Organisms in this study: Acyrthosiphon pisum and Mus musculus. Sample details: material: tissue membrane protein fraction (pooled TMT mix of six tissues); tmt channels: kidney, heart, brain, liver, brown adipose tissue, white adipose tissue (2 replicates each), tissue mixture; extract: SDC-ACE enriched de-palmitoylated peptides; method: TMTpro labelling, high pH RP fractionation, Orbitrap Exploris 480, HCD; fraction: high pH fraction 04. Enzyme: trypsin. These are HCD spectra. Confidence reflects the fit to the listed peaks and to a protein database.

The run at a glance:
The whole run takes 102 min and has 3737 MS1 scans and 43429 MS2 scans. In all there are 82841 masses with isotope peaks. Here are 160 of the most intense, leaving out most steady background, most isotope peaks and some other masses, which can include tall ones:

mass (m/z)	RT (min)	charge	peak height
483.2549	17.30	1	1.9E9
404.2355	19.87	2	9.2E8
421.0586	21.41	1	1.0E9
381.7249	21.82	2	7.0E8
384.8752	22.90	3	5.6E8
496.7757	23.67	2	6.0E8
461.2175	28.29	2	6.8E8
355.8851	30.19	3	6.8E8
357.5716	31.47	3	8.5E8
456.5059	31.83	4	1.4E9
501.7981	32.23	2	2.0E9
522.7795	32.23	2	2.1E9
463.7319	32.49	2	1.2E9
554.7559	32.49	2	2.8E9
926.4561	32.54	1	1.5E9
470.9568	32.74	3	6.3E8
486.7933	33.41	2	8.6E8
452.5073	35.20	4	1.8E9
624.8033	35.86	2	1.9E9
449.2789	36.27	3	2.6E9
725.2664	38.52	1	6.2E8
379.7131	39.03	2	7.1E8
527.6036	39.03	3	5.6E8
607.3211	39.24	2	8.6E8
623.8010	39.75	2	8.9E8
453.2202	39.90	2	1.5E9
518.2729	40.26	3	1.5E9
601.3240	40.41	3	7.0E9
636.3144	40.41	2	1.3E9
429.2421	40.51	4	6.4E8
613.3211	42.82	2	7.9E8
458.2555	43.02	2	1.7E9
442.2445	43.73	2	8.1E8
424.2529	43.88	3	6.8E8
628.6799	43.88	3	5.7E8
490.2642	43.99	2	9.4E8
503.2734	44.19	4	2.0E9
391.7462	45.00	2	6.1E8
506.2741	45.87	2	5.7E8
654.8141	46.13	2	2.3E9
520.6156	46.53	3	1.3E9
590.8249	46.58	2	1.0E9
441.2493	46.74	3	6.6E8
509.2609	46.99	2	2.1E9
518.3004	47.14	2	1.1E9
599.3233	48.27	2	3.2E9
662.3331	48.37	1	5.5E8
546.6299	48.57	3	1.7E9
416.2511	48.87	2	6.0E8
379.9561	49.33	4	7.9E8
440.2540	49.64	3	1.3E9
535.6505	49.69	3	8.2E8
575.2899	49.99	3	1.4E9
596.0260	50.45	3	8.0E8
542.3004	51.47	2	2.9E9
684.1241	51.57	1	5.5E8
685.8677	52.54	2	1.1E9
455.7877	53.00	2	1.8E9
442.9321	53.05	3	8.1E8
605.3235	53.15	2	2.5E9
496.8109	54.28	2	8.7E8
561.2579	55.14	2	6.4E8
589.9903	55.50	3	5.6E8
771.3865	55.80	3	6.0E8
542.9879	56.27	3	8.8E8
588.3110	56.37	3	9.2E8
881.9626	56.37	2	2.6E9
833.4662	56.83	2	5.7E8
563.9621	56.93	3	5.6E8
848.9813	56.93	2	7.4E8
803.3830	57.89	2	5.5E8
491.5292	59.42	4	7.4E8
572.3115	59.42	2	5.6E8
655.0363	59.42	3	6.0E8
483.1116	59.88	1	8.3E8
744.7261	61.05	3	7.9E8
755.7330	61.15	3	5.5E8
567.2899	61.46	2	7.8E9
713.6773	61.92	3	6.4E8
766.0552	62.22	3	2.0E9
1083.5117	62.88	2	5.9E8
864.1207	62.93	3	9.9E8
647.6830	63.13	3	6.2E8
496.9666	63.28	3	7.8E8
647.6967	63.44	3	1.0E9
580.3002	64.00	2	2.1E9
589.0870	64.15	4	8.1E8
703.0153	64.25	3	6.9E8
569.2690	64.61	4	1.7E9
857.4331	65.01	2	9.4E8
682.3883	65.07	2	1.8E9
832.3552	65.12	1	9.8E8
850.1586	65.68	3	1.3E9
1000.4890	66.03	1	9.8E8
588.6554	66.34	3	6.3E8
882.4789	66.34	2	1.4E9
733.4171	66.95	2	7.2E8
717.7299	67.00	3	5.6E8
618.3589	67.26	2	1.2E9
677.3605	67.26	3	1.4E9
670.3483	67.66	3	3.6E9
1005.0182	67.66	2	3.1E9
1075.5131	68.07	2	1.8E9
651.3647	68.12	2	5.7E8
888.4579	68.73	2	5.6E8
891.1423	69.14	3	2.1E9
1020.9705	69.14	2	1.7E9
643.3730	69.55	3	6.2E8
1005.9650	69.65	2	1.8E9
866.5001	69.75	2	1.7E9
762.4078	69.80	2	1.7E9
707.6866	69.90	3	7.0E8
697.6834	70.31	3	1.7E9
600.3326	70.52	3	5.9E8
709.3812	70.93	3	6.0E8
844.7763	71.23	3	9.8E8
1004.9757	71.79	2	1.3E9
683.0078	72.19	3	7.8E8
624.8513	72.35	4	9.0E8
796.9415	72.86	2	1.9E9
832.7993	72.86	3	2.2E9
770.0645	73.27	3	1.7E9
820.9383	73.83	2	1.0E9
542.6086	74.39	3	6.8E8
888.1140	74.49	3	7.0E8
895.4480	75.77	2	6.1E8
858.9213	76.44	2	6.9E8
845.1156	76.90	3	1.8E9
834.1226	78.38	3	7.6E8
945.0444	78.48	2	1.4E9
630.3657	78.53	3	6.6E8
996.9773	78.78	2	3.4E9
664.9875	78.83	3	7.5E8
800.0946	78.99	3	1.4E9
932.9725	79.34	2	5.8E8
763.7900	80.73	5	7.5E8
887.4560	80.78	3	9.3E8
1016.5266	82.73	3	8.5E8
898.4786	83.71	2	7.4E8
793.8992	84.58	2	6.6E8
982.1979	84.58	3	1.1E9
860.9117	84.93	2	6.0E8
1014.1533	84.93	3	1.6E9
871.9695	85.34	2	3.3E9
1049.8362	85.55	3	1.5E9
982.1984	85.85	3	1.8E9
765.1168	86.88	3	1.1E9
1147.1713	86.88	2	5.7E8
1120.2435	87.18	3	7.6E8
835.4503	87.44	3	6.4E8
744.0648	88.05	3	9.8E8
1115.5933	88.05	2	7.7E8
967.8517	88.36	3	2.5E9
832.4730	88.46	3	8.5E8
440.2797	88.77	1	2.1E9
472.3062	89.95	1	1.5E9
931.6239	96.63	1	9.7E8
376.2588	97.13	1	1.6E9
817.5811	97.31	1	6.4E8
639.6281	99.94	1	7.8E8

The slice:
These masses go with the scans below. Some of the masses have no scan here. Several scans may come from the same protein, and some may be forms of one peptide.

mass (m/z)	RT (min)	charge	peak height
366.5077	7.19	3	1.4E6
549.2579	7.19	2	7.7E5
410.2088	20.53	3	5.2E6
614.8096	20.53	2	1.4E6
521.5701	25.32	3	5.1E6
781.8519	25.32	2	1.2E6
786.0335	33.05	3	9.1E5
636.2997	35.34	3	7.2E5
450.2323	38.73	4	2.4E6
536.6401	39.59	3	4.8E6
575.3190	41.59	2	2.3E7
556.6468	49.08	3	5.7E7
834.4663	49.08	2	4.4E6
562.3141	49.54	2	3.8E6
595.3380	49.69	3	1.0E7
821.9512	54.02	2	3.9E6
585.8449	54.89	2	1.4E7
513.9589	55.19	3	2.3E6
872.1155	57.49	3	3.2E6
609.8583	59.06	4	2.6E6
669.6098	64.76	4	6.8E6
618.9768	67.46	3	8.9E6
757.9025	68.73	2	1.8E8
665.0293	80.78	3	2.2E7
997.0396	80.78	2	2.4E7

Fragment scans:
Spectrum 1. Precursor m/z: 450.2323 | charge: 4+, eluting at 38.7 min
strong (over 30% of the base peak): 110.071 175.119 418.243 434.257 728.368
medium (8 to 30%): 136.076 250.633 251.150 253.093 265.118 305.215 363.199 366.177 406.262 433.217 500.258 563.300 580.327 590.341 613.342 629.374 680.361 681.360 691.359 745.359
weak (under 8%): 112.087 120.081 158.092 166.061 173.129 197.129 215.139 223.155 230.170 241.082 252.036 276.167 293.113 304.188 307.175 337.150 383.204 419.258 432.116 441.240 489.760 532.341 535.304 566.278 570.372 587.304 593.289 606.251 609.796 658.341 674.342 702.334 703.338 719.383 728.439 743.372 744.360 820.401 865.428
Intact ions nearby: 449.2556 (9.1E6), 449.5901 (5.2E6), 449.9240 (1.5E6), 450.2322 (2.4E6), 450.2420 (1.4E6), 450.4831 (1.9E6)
Annotated peaks: 110.071 (imm(H)); 112.087 (imm(R-NH3)); 158.092 (y1-NH3); 175.119 (y1); 223.155 (internal LH-CO); 250.633 (y4^2); 251.150 (internal LH); 253.093 (internal HD); 276.167 (y2); 305.215 (intact tag); 307.175 (y5^2); 363.199 (y3); 366.177 (internal LHD); 406.262 (a1); 433.217 (y7^2); 434.257 (b1); 489.760 (y8^2); 500.258 (y4); 535.304 (a2); 563.300 (b2); 593.289 (b7^2); 609.796 (y10-NH3^2); 613.342 (y5); 691.359 (b3); 728.368 (y6); 820.401 (b4); 865.428 (y7)
Sequences that fit:
- [TMTpro]-EEQELHDIHSTR (prob. 0.99)
Protein: Neuronal membrane glycoprotein M6-a (Gpm6a, P35802)

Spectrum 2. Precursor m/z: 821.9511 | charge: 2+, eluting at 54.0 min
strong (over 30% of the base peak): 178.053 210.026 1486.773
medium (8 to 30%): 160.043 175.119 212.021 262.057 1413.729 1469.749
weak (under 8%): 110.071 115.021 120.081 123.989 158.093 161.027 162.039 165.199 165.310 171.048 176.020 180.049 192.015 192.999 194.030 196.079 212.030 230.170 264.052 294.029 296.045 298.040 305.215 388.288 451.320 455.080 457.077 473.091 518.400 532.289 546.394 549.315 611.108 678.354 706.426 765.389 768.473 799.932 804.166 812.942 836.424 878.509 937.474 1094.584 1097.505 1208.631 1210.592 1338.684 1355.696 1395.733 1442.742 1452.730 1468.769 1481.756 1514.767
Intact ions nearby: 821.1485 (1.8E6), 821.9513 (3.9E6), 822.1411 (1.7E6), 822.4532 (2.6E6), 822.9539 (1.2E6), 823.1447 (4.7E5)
Annotated peaks: 120.081 (imm(F)); 158.093 (y1-NH3); 175.119 (y1); 305.215 (intact tag); 518.400 (a2); 532.289 (y4-NH3); 546.394 (b2); 549.315 (y4); 678.354 (y5); 706.426 (b3); 765.389 (y6); 812.942 (prec-H2O^2); 836.424 (y7); 878.509 (b5); 937.474 (y8); 1094.584 (b7); 1097.505 (y9); 1208.631 (b8); 1210.592 (y10); 1355.696 (b9); 1468.769 (b10)
Sequences that fit:
- K[TMTpro]IC[Carbamidomethyl]TASENFLR (prob. 0.70)
- [TMTpro]-KIC[Carbamidomethyl]TASENFLR (prob. 0.20)
Too few site-determining ions to place the modification firmly.
Protein: Neuronal membrane glycoprotein M6-a (Gpm6a, P35802)

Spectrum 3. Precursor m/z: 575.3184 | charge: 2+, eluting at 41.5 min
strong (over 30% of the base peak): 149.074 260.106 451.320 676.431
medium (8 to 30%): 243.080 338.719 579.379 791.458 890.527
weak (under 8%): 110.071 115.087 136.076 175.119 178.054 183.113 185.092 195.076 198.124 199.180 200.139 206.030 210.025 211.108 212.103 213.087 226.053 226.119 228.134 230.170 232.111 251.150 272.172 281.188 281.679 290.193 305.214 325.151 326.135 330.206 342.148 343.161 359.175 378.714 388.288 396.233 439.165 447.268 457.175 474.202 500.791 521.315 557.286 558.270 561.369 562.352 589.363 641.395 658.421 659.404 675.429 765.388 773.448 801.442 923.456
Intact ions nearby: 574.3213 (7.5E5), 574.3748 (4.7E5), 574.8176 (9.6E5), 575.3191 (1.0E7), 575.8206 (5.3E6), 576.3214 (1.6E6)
Annotated peaks: 185.092 (internal DP-CO); 198.124 (internal PQ-CO); 200.139 (internal QV-CO); 213.087 (internal DP); 226.119 (internal PQ); 228.134 (internal QV); 232.111 (a2); 243.080 (b2-NH3); 260.106 (b2); 305.214 (intact tag); 342.148 (b3-NH3); 343.161 (internal QVD); 359.175 (b3); 396.233 (y4^2); 451.320 (y1); 457.175 (b4-NH3); 474.202 (b4); 500.791 (y6-H2O^2); 561.369 (y2-H2O); 562.352 (y2-NH3); 579.379 (y2); 658.421 (y3-H2O); 659.404 (y3-NH3); 676.431 (y3); 773.448 (y4-H2O); 791.458 (y4); 890.527 (y5)
Sequences that fit:
- MQVDPQK[TMTpro] (prob. 0.99)
Protein: Solute carrier family 25 member 3 (Slc25a3, Q8VEM8)

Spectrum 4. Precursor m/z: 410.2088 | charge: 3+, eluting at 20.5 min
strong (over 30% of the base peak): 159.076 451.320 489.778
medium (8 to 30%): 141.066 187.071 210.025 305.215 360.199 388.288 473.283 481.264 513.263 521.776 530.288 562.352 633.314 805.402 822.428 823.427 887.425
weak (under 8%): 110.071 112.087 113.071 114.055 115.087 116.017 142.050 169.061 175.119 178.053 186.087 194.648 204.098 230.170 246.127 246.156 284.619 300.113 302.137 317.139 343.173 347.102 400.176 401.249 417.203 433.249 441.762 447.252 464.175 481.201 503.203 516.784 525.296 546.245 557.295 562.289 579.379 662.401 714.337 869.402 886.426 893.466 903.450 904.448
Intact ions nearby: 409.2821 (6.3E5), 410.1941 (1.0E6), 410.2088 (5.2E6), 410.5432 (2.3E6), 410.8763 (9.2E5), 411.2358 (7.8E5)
Annotated peaks: 112.087 (imm(R-NH3)); 159.076 (a2); 169.061 (b2-H2O); 187.071 (b2); 305.215 (intact tag); 347.102 (b3); 433.249 (y4-NH3^2); 441.762 (y4^2); 451.320 (y1); 464.175 (internal C[Carbamidomethyl]RM[Oxidation]); 489.778 (y5-CH4SO^2); 503.203 (b4); 513.263 (y5-NH3^2); 521.776 (y5^2); 525.296 (y6-CH4SO^2); 557.295 (y6^2); 562.352 (y2-NH3); 579.379 (y2)
Sequences that fit:
- DAC[Carbamidomethyl]RM[Oxidation]QK[TMTpro] (prob. 0.99)
Protein: Neuronal membrane glycoprotein M6-a (Gpm6a, P35802)

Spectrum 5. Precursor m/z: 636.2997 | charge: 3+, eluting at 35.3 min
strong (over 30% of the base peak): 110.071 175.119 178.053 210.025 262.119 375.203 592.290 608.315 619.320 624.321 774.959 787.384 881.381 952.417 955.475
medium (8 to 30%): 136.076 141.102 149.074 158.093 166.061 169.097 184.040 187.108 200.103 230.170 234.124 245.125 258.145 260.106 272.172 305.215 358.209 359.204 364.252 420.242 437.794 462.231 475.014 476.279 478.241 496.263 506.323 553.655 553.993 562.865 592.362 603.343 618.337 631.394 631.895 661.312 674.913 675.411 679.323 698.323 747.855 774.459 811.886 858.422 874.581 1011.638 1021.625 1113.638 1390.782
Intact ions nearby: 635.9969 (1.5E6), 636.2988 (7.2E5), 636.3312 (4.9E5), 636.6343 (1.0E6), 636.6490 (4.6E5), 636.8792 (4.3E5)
Annotated peaks: 110.071 (imm(H)); 136.076 (imm(Y)); 158.093 (y1-NH3); 175.119 (y1); 245.125 (y2-NH3); 305.215 (intact tag); 359.204 (y3); 420.242 (b1); 478.241 (y9^2); 496.263 (y4); 592.290 (b3); 624.321 (y6); 661.312 (b4-H2O); 679.323 (b4); 787.384 (y7); 858.422 (y8); 881.381 (b6); 952.417 (b7); 955.475 (y9)
Sequences that fit:
- [TMTpro]-N[Deamidated]GDSSDAPAYGAHPSR (prob. 0.98)
Protein: Torsin-1A-interacting protein 1 (Tor1aip1, Q921T2)

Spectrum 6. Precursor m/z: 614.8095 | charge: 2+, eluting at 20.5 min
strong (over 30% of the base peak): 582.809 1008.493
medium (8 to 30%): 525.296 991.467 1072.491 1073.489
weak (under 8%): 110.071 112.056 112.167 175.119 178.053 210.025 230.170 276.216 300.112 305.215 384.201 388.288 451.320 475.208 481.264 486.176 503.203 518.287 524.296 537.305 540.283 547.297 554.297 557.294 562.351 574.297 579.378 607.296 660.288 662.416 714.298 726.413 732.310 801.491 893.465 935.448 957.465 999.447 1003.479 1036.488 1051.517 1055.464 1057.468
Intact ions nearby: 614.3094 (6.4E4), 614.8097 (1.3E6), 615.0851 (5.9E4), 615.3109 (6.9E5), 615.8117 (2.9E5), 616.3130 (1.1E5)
The same neutral mass as scan 4, in a different charge state and at about the same time. The peaks in common include that scan's b4, y1, y2 and y6^2.
Annotated peaks: 305.215 (intact tag); 451.320 (y1); 475.208 (a4); 486.176 (b4-NH3); 503.203 (b4); 525.296 (y6-CH4SO^2); 557.294 (y6^2); 562.351 (y2-NH3); 579.378 (y2); 582.809 (prec-CH4SO^2); 662.416 (y3-CH4SO); 714.298 (b6-CH4SO); 726.413 (y3)
Sequences that fit:
- DAC[Carbamidomethyl]RM[Oxidation]QK[TMTpro] (prob. 0.75)
Protein: Neuronal membrane glycoprotein M6-a (Gpm6a, P35802), if the peptide is right

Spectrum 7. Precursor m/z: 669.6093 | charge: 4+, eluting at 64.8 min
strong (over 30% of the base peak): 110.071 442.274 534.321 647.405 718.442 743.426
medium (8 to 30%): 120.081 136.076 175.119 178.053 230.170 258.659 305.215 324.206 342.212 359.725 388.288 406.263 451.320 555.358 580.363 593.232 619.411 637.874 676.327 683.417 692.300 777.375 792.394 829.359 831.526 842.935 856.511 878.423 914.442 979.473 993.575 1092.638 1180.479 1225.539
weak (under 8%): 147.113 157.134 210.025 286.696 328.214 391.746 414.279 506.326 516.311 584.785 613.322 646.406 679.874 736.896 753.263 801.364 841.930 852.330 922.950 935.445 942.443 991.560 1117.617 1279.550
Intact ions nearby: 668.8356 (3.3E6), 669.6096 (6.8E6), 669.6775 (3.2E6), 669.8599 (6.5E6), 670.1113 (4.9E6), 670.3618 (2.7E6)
Annotated peaks: 110.071 (imm(H)); 136.076 (imm(Y)); 305.215 (intact tag); 406.263 (b1); 451.320 (y1); 506.326 (a2); 516.311 (b2-H2O); 534.321 (b2); 580.363 (y2); 593.232 (internal PN[Deamidated]NHE); 619.411 (a3); 647.405 (b3); 679.874 (y8^2); 692.300 (internal PN[Deamidated]NHEV); 718.442 (b4); 736.896 (y9^2); 743.426 (y3); 792.394 (b11^2); 831.526 (b5); 841.930 (b12^2); 842.935 (y11^2); 856.511 (y4); 914.442 (y12-NH3^2); 922.950 (y12^2); 991.560 (b6); 993.575 (y5); 1092.638 (y6)
Sequences that fit:
- [TMTpro]-TQIAIC[Carbamidomethyl]PN[Deamidated]NHEVHIYEK[TMTpro] (prob. 0.85)
- [TMTpro]-TQIAIC[Carbamidomethyl]PNN[Deamidated]HEVHIYEK[TMTpro] (prob. 0.15)
Too few site-determining ions to place the modification firmly.
Protein: Actin-related protein 2/3 complex subunit 1B (Arpc1b, Q9WV32)

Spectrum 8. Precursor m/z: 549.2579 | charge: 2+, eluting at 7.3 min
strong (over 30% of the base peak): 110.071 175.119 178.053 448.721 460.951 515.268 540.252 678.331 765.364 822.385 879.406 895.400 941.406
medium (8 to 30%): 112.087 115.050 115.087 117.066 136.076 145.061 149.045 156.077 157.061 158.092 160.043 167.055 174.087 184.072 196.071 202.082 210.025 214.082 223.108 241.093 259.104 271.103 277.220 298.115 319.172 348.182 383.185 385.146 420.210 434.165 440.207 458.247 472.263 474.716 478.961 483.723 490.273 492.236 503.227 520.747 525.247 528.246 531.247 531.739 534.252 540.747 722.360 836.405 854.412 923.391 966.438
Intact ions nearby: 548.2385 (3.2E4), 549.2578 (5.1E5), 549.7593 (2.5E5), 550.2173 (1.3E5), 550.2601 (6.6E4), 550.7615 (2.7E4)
Annotated peaks: 112.087 (imm(R-NH3)); 115.050 (b2); 117.066 (internal GS-CO); 136.076 (imm(Y)); 145.061 (internal GS); 158.092 (y1-NH3); 174.087 (a3); 175.119 (y1); 184.072 (b3-H2O); 202.082 (b3); 241.093 (b4-H2O); 259.104 (b4); 298.115 (b5-H2O); 319.172 (y3); 348.182 (y6^2); 383.185 (y7-NH3^2); 385.146 (b6-H2O); 420.210 (y8^2); 440.207 (y9-NH3^2); 448.721 (y9^2); 458.247 (y4-NH3); 483.723 (y10-NH3^2); 492.236 (y10^2); 515.268 (y5-NH3); 520.747 (y11^2); 540.252 (prec-H2O^2); 540.747 (prec-NH3^2); 678.331 (y6-NH3); 765.364 (y7-NH3); 822.385 (y8-NH3); 879.406 (y9-NH3); 895.400 (a11); 923.391 (b11); 966.438 (y10-NH3)
Sequences that fit:
- GGSGGSYGRGSR (prob. 0.99)
Protein: Keratin, type I cytoskeletal 9 (KRT9, P35527, Homo sapiens) (or a close relative), a common contaminant

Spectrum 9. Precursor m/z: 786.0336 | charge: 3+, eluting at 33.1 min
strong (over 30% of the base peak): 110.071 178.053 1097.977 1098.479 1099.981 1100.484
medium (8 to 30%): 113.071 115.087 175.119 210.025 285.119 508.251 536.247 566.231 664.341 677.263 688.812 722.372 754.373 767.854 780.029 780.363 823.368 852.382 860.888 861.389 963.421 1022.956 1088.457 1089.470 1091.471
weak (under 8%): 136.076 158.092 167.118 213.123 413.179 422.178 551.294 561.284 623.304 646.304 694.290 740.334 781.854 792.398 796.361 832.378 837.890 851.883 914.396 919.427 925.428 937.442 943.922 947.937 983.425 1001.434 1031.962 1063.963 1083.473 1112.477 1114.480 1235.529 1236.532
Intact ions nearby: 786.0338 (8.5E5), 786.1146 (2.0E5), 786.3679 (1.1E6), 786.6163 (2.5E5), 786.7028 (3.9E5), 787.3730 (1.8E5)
Annotated peaks: 136.076 (imm(Y)); 158.092 (y1-NH3); 175.119 (y1); 561.284 (b11^2); 740.334 (y8); 780.029 (prec-H2O^3); 780.363 (prec-NH3^3); 781.854 (y17^2); 914.396 (y10); 983.425 (y11-H2O); 1001.434 (y11); 1088.457 (y12); 1235.529 (y13); 1236.532 (y13+i)
Sequences that fit:
- [TMTpro]-SSSGGGGGGGRFSSSSGYGGGSSR (prob. 0.90)
Protein: Keratin, type I cytoskeletal 9 (KRT9, P35527, Homo sapiens) (or a close relative), a common contaminant

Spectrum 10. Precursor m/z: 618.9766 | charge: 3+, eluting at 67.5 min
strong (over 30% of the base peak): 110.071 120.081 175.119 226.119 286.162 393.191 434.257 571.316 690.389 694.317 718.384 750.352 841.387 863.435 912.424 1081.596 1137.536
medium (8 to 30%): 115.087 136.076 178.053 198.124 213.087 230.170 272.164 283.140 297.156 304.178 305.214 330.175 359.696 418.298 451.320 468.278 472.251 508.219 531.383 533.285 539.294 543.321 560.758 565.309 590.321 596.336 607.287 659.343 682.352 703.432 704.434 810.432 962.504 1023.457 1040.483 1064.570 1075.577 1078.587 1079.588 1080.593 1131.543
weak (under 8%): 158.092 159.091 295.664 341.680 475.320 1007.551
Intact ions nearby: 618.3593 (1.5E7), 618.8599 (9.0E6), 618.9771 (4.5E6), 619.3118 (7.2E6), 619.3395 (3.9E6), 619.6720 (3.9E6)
Annotated peaks: 110.071 (imm(H)); 120.081 (imm(F)); 158.092 (y1-NH3); 175.119 (y1); 198.124 (internal PQ-CO); 226.119 (internal PQ); 286.162 (b2^2); 297.156 (internal PQA); 305.214 (intact tag); 359.696 (b3^2); 393.191 (y3); 434.257 (b1); 472.251 (b5^2); 508.219 (y4); 543.321 (a2); 560.758 (y10-NH3^2); 571.316 (b2); 607.287 (y5); 690.389 (a3); 694.317 (y6); 718.384 (b3); 841.387 (y7); 912.424 (y8); 1023.457 (y9-NH3); 1040.483 (y9); 1137.536 (y10)
Sequences that fit:
- [TMTpro]-EHFPQAFSVDMSR (prob. 0.99)
Protein: Tyrosine-protein phosphatase non-receptor type 23 (Ptpn23, Q6PB44)

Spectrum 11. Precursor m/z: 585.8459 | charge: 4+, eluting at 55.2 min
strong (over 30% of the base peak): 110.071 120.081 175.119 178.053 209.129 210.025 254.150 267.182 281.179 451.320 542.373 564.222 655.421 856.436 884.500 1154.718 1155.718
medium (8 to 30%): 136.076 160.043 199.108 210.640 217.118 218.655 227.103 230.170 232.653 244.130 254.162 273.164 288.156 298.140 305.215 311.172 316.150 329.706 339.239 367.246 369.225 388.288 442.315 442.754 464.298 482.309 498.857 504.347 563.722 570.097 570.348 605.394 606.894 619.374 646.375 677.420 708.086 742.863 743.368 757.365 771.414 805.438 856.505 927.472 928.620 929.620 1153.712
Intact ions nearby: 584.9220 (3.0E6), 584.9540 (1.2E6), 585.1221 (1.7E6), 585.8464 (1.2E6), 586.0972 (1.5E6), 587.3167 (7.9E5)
Annotated peaks: 175.119 (b3-H2O^2); 232.653 (b4^2); 281.179 (b5^2); 305.215 (intact tag); 329.706 (b6^2); 367.246 (b3); 369.225 (b7-H2O^2); 442.315 (y2^2); 442.754 (b8^2); 451.320 (y1); 464.298 (b4); 498.857 (y3^2); 542.373 (y4^2); 606.894 (y5^2); 655.421 (y6^2); 856.505 (a8); 884.500 (b8)
Sequences that fit:
- LPRPPPPEM[Oxidation]PESLK[TMTpro]K[TMTpro] (prob. 0.99)
Protein: Solute carrier family 25 member 3 (Slc25a3, Q8VEM8)

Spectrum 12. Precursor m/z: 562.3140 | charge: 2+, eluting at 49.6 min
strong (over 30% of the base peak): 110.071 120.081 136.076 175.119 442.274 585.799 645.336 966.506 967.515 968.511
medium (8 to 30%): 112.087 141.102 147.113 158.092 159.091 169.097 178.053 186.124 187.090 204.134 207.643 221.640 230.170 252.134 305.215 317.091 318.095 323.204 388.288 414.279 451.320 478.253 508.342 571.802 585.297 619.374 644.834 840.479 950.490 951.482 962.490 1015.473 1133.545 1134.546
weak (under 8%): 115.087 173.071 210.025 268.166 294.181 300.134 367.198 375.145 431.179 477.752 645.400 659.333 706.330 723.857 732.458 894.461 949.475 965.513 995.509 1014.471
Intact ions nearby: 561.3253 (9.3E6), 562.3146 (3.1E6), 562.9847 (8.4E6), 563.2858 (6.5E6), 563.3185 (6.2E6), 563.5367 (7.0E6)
Annotated peaks: 112.087 (imm(R-NH3)); 158.092 (y1-NH3); 175.119 (y1); 305.215 (intact tag); 375.145 (y3-NH3); 619.374 (b3); 706.330 (y6); 732.458 (b4)
Sequences that fit:
- [TMTpro]-INSIC[Carbamidomethyl]GR (prob. 0.90)
Protein: Mediator of RNA polymerase II transcription subunit 23 (Med23, Q80YQ2)

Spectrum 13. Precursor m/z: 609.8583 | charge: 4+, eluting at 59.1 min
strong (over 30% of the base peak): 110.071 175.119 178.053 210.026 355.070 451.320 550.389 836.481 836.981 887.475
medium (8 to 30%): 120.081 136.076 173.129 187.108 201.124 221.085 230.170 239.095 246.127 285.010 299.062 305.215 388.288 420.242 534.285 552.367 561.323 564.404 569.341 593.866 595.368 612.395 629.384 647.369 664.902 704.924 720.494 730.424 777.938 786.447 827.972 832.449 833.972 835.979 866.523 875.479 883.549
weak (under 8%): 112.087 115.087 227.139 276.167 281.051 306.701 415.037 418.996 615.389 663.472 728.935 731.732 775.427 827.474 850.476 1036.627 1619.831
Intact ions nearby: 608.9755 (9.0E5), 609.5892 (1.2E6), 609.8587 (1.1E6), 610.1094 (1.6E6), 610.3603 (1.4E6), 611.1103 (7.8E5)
Annotated peaks: 112.087 (imm(R-NH3)); 276.167 (b5-H2O^2); 305.215 (intact tag); 451.320 (y1); 550.389 (y2); 569.341 (b5); 593.866 (b9^2); 629.384 (b10^2); 663.472 (y3); 664.902 (b11^2); 728.935 (b12^2); 777.938 (b13-NH3^2); 786.447 (b13^2); 887.475 (b15^2)
Sequences that fit:
- AIRIDGAGK[TMTpro]AAQDSDLVK[TMTpro] (prob. 0.99)
Protein: Torsin-1A-interacting protein 1 (Tor1aip1, Q921T2)

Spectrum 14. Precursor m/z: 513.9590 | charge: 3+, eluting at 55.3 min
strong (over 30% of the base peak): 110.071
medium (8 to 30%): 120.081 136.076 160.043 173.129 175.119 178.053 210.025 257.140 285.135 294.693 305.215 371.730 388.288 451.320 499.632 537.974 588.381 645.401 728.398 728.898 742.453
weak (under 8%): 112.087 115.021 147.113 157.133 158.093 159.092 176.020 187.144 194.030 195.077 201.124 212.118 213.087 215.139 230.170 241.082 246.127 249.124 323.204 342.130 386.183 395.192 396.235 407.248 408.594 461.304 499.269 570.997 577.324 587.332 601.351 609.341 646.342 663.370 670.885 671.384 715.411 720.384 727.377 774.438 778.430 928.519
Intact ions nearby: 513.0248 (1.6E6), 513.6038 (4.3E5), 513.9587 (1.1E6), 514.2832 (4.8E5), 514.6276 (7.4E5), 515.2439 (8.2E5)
Annotated peaks: 110.071 (imm(H)); 120.081 (imm(F)); 187.144 (internal TI-CO); 215.139 (internal TI); 249.124 (internal FT); 257.140 (a2); 285.135 (b2); 294.693 (y2^2); 305.215 (intact tag); 323.204 (y3^2); 371.730 (y4^2); 386.183 (b3); 407.248 (y5^2); 451.320 (y1); 499.269 (b4); 588.381 (y2); 645.401 (y3); 727.377 (b6); 742.453 (y4); 928.519 (y6)
Sequences that fit:
- HFTILDAPGHK[TMTpro] (prob. 0.99)
Protein: Eukaryotic peptide chain release factor GTP-binding subunit ERF3A (Gspt1, Q8R050) (or a close relative)

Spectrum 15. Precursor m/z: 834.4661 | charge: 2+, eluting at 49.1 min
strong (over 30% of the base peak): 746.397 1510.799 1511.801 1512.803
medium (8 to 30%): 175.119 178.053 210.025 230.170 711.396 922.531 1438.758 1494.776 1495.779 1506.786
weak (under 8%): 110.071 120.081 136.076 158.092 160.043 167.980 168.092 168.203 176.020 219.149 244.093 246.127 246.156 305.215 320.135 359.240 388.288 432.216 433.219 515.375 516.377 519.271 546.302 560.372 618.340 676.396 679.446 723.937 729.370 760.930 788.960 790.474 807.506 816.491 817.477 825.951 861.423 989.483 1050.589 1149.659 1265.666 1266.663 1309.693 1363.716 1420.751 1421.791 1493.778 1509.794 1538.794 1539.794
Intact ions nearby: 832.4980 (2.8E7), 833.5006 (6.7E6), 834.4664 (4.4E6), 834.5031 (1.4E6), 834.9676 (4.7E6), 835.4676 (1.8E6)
Annotated peaks: 120.081 (imm(F)); 158.092 (y1-NH3); 175.119 (y1); 219.149 (a2); 246.156 (y2); 305.215 (intact tag); 359.240 (y3); 519.271 (y4); 618.340 (y5); 676.396 (internal K[TMTpro]QD); 679.446 (b3); 711.396 (y9^2); 729.370 (y6-NH3); 746.397 (y6); 760.930 (y10^2); 790.474 (b4-NH3); 807.506 (b4); 825.951 (prec-NH3^2); 861.423 (y7); 922.531 (b5); 989.483 (y8); 1050.589 (b6); 1149.659 (b7); 1309.693 (b8); 1421.791 (y9)
Sequences that fit:
- FVK[TMTpro]QDQVC[Carbamidomethyl]IAR (prob. 0.99)
Protein: Eukaryotic peptide chain release factor GTP-binding subunit ERF3A (Gspt1, Q8R050) (or a close relative)

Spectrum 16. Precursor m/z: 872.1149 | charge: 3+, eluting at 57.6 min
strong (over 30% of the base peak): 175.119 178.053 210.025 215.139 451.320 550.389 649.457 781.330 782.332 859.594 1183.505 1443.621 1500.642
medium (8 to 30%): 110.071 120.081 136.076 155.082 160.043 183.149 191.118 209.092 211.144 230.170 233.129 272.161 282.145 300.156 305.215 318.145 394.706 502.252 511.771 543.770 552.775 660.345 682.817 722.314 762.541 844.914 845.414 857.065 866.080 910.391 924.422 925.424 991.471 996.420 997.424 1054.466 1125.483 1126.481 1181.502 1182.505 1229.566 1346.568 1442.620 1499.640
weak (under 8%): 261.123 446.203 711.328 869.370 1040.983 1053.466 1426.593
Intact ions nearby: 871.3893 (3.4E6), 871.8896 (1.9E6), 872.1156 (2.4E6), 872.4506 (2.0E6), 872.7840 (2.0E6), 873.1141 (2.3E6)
Annotated peaks: 110.071 (imm(H)); 305.215 (intact tag); 394.706 (b4^2); 451.320 (y1); 502.252 (b6^2); 543.770 (b7-H2O^2); 550.389 (y2); 552.775 (b7^2); 649.457 (y3); 660.345 (b3); 682.817 (b9^2); 711.328 (b10^2); 762.541 (y4); 782.332 (b11-H2O^2); 859.594 (y5); 869.370 (b13-H2O^2)
Sequences that fit:
- [TMTpro]-AM[Oxidation]HQSQTMEGC[Carbamidomethyl]SSPIVVK[TMTpro] (prob. 0.99)
Protein: CUGBP Elav-like family member 2 (Celf2, Q9Z0H4)

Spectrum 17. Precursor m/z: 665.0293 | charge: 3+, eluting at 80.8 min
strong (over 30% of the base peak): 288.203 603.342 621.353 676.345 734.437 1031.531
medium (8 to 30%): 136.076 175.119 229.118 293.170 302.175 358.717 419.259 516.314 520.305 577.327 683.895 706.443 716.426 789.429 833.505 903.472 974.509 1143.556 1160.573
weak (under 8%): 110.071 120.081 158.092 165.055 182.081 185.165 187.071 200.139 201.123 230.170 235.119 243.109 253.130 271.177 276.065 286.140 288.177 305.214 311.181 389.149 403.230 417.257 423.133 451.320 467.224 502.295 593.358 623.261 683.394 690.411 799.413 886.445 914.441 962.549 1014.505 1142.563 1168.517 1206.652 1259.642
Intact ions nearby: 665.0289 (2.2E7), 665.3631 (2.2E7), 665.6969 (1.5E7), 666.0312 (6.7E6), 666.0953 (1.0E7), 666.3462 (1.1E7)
Annotated peaks: 158.092 (y1-NH3); 175.119 (y1); 187.071 (internal EG); 201.123 (internal VE-CO); 229.118 (internal VE); 243.109 (internal GAN); 271.177 (y2-NH3); 286.140 (internal VEG); 288.203 (y2); 305.214 (intact tag); 389.149 (internal C[Carbamidomethyl]LD); 403.230 (y3); 419.259 (b1); 502.295 (b2-H2O); 516.314 (y4); 520.305 (b2); 593.358 (a3); 603.342 (b3-H2O); 621.353 (b3); 676.345 (y5); 706.443 (a4); 716.426 (b4-H2O); 734.437 (b4); 789.429 (y6); 833.505 (b5); 886.445 (y7-NH3); 903.472 (y7); 962.549 (b6); 974.509 (y8); 1014.505 (y9-NH3); 1031.531 (y9); 1142.563 (y10-H2O); 1143.556 (y10-NH3); 1160.573 (y10); 1259.642 (y11)
Sequences that fit:
- [TMTpro]-NTTLVEGANLC[Carbamidomethyl]LDLR (prob. 0.99)
Protein: Neuronal membrane glycoprotein M6-a (Gpm6a, P35802)

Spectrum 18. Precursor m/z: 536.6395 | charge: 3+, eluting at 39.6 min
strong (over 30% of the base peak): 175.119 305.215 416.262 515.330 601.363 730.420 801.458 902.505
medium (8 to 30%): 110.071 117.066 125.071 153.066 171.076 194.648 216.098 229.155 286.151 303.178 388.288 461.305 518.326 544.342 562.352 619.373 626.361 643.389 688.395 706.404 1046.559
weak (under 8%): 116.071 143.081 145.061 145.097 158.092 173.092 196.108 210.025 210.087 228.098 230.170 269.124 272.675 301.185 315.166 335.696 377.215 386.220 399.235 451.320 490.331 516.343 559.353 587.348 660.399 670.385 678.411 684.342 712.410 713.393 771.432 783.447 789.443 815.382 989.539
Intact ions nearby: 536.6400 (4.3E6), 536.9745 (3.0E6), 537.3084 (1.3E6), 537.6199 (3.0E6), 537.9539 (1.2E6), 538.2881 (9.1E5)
Annotated peaks: 117.066 (internal GS-CO); 145.061 (internal GS); 145.097 (internal TA-CO); 158.092 (y1-NH3); 173.092 (internal TA); 175.119 (y1); 216.098 (internal SQ); 272.675 (b2-H2O^2); 286.151 (y2-NH3); 301.185 (b3-H2O^2); 303.178 (y2); 305.215 (intact tag); 315.166 (internal SQV); 399.235 (y3-NH3); 416.262 (y3); 490.331 (internal K[TMTpro]G); 515.330 (y4); 544.342 (b2-H2O); 562.352 (b2); 601.363 (b3-H2O); 619.373 (b3); 626.361 (y5-NH3); 643.389 (y5); 678.411 (a4); 688.395 (b4-H2O); 706.404 (b4); 712.410 (y6-H2O); 713.393 (y6-NH3); 730.420 (y6); 783.447 (y7-H2O); 789.443 (b5-H2O); 801.458 (y7); 902.505 (y8); 989.539 (y9); 1046.559 (y10)
Sequences that fit:
- EK[TMTpro]GSTASQVLQR (prob. 0.99)
Protein: Solute carrier family 25 member 3 (Slc25a3, Q8VEM8)

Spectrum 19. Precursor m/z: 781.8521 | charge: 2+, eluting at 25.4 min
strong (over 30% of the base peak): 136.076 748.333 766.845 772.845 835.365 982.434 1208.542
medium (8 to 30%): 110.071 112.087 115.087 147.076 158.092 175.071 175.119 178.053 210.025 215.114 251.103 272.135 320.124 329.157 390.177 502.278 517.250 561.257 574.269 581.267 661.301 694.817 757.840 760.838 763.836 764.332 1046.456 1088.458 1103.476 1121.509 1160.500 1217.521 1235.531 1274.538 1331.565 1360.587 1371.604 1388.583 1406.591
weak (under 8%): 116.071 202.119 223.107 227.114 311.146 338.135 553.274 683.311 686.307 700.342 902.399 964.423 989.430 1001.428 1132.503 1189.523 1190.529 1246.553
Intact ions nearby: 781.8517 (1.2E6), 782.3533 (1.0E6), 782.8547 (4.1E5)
Annotated peaks: 112.087 (imm(R-NH3)); 136.076 (imm(Y)); 147.076 (a2); 158.092 (y1-NH3); 175.071 (b2); 175.119 (y1); 215.114 (y2-NH3); 223.107 (internal SY-CO); 251.103 (internal SY); 272.135 (y3-NH3); 320.124 (b3-H2O); 329.157 (y4-NH3); 338.135 (b3); 517.250 (y7); 553.274 (a5); 561.257 (y13-NH3^2); 574.269 (y8); 581.267 (b5); 661.301 (y9); 686.307 (y15-NH3^2); 694.817 (y15^2); 748.333 (y10); 772.845 (prec-H2O^2); 835.365 (y11); 902.399 (b8); 964.423 (y12-H2O); 982.434 (y12); 989.430 (b9); 1046.456 (b10); 1103.476 (b11); 1121.509 (y13-NH3); 1132.503 (a12); 1160.500 (b12); 1189.523 (a13); 1190.529 (a13+i); 1208.542 (y14-NH3); 1217.521 (b13); 1246.553 (a14); 1274.538 (b14); 1331.565 (b15); 1360.587 (a16); 1371.604 (y15-NH3); 1388.583 (b16)
Sequences that fit:
- SSYSRFSSSGGGGGGGR (prob. 0.99)
Protein: Keratin, type I cytoskeletal 9 (KRT9, P35527, Homo sapiens) (or a close relative), a common contaminant

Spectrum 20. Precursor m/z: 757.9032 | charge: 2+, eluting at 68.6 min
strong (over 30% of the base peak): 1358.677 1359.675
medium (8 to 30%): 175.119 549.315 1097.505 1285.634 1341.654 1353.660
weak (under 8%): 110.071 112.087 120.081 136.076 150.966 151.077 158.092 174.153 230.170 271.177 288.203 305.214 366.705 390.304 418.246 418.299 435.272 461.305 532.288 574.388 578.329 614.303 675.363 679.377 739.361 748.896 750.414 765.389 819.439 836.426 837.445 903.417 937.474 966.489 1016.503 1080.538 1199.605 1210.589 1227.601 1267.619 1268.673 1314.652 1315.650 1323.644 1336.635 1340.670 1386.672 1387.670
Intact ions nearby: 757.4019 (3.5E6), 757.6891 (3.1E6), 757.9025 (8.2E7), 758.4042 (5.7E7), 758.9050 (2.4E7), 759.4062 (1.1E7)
Annotated peaks: 112.087 (imm(R-NH3)); 120.081 (imm(F)); 158.092 (y1-NH3); 175.119 (y1); 271.177 (y2-NH3); 288.203 (y2); 305.214 (intact tag); 390.304 (a1); 418.246 (y3-NH3); 418.299 (b1); 435.272 (y3); 532.288 (y4-NH3); 549.315 (y4); 578.329 (b2); 679.377 (b3); 748.896 (prec-H2O^2); 750.414 (b4); 765.389 (y6); 819.439 (b5-H2O); 836.426 (y7); 837.445 (b5); 937.474 (y8); 966.489 (b6); 1080.538 (b7); 1097.505 (y9); 1199.605 (a8); 1227.601 (b8)
Sequences that fit:
- [TMTpro]-IC[Carbamidomethyl]TASENFLR (prob. 0.99)
Protein: Neuronal membrane glycoprotein M6-a (Gpm6a, P35802)

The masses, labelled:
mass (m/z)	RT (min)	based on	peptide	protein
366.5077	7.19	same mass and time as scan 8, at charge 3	GGSGGSYGRGSR	KRT9 of Homo sapiens (or a close relative), a contaminant
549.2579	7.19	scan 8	GGSGGSYGRGSR	KRT9 of Homo sapiens (or a close relative), a contaminant
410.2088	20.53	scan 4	DAC[Carbamidomethyl]RM[Oxidation]QK[TMTpro]	Gpm6a
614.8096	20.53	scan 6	DAC[Carbamidomethyl]RM[Oxidation]QK[TMTpro] (uncertain)	Gpm6a, if the peptide is right
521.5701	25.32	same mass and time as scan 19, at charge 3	SSYSRFSSSGGGGGGGR	KRT9 of Homo sapiens (or a close relative), a contaminant
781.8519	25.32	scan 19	SSYSRFSSSGGGGGGGR	KRT9 of Homo sapiens (or a close relative), a contaminant
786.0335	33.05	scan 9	[TMTpro]-SSSGGGGGGGRFSSSSGYGGGSSR	KRT9 of Homo sapiens (or a close relative), a contaminant
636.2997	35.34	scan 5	[TMTpro]-N[Deamidated]GDSSDAPAYGAHPSR	Tor1aip1
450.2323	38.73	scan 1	[TMTpro]-EEQELHDIHSTR	Gpm6a
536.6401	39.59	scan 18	EK[TMTpro]GSTASQVLQR	Slc25a3
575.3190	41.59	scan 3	MQVDPQK[TMTpro]	Slc25a3
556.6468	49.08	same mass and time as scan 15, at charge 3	FVK[TMTpro]QDQVC[Carbamidomethyl]IAR	Gspt1 (or a close relative)
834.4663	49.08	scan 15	FVK[TMTpro]QDQVC[Carbamidomethyl]IAR	Gspt1 (or a close relative)
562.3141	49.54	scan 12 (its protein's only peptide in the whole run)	[TMTpro]-INSIC[Carbamidomethyl]GR	Med23 (rests on one peptide)
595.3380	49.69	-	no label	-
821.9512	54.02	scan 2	K[TMTpro]IC[Carbamidomethyl]TASENFLR (site uncertain)	Gpm6a
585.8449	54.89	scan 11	LPRPPPPEM[Oxidation]PESLK[TMTpro]K[TMTpro]	Slc25a3
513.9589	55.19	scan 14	HFTILDAPGHK[TMTpro]	Gspt1 (or a close relative)
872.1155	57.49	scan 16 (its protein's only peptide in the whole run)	[TMTpro]-AM[Oxidation]HQSQTMEGC[Carbamidomethyl]SSPIVVK[TMTpro]	Celf2 (rests on one peptide)
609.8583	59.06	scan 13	AIRIDGAGK[TMTpro]AAQDSDLVK[TMTpro]	Tor1aip1
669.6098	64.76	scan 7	[TMTpro]-TQIAIC[Carbamidomethyl]PN[Deamidated]NHEVHIYEK[TMTpro] (site uncertain)	Arpc1b
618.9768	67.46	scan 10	[TMTpro]-EHFPQAFSVDMSR	Ptpn23
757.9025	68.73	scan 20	[TMTpro]-IC[Carbamidomethyl]TASENFLR	Gpm6a
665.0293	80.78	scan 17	[TMTpro]-NTTLVEGANLC[Carbamidomethyl]LDLR	Gpm6a
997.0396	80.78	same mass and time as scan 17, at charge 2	[TMTpro]-NTTLVEGANLC[Carbamidomethyl]LDLR	Gpm6a

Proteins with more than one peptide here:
- Scans 1, 2, 4, 17 and 20: 5 peptides of Neuronal membrane glycoprotein M6-a (Gpm6a, P35802). These scans cover residues 164-178, 190-200, 244-250 and 258-269 of its 278 residues. Scan 6 may belong here too.
- Scans 3, 11 and 18: 3 peptides of Solute carrier family 25 member 3 (Slc25a3, Q8VEM8). These scans cover residues 88-94, 289-300 and 337-351 of its 357 residues.
- Scans 5 and 13: 2 peptides of Torsin-1A-interacting protein 1 (Tor1aip1, Q921T2). These scans cover residues 36-51 and 453-470 of its 595 residues.
- Scans 8, 9 and 19: 3 peptides of Keratin, type I cytoskeletal 9 (KRT9, P35527, Homo sapiens), a common contaminant. These scans cover residues 30-59 and 479-490 of its 623 residues.
- Scans 14 and 15: 2 peptides of Eukaryotic peptide chain release factor GTP-binding subunit ERF3A (Gspt1, Q8R050). These scans cover residues 290-300 and 583-593 of its 636 residues. Each could also come from a close relative.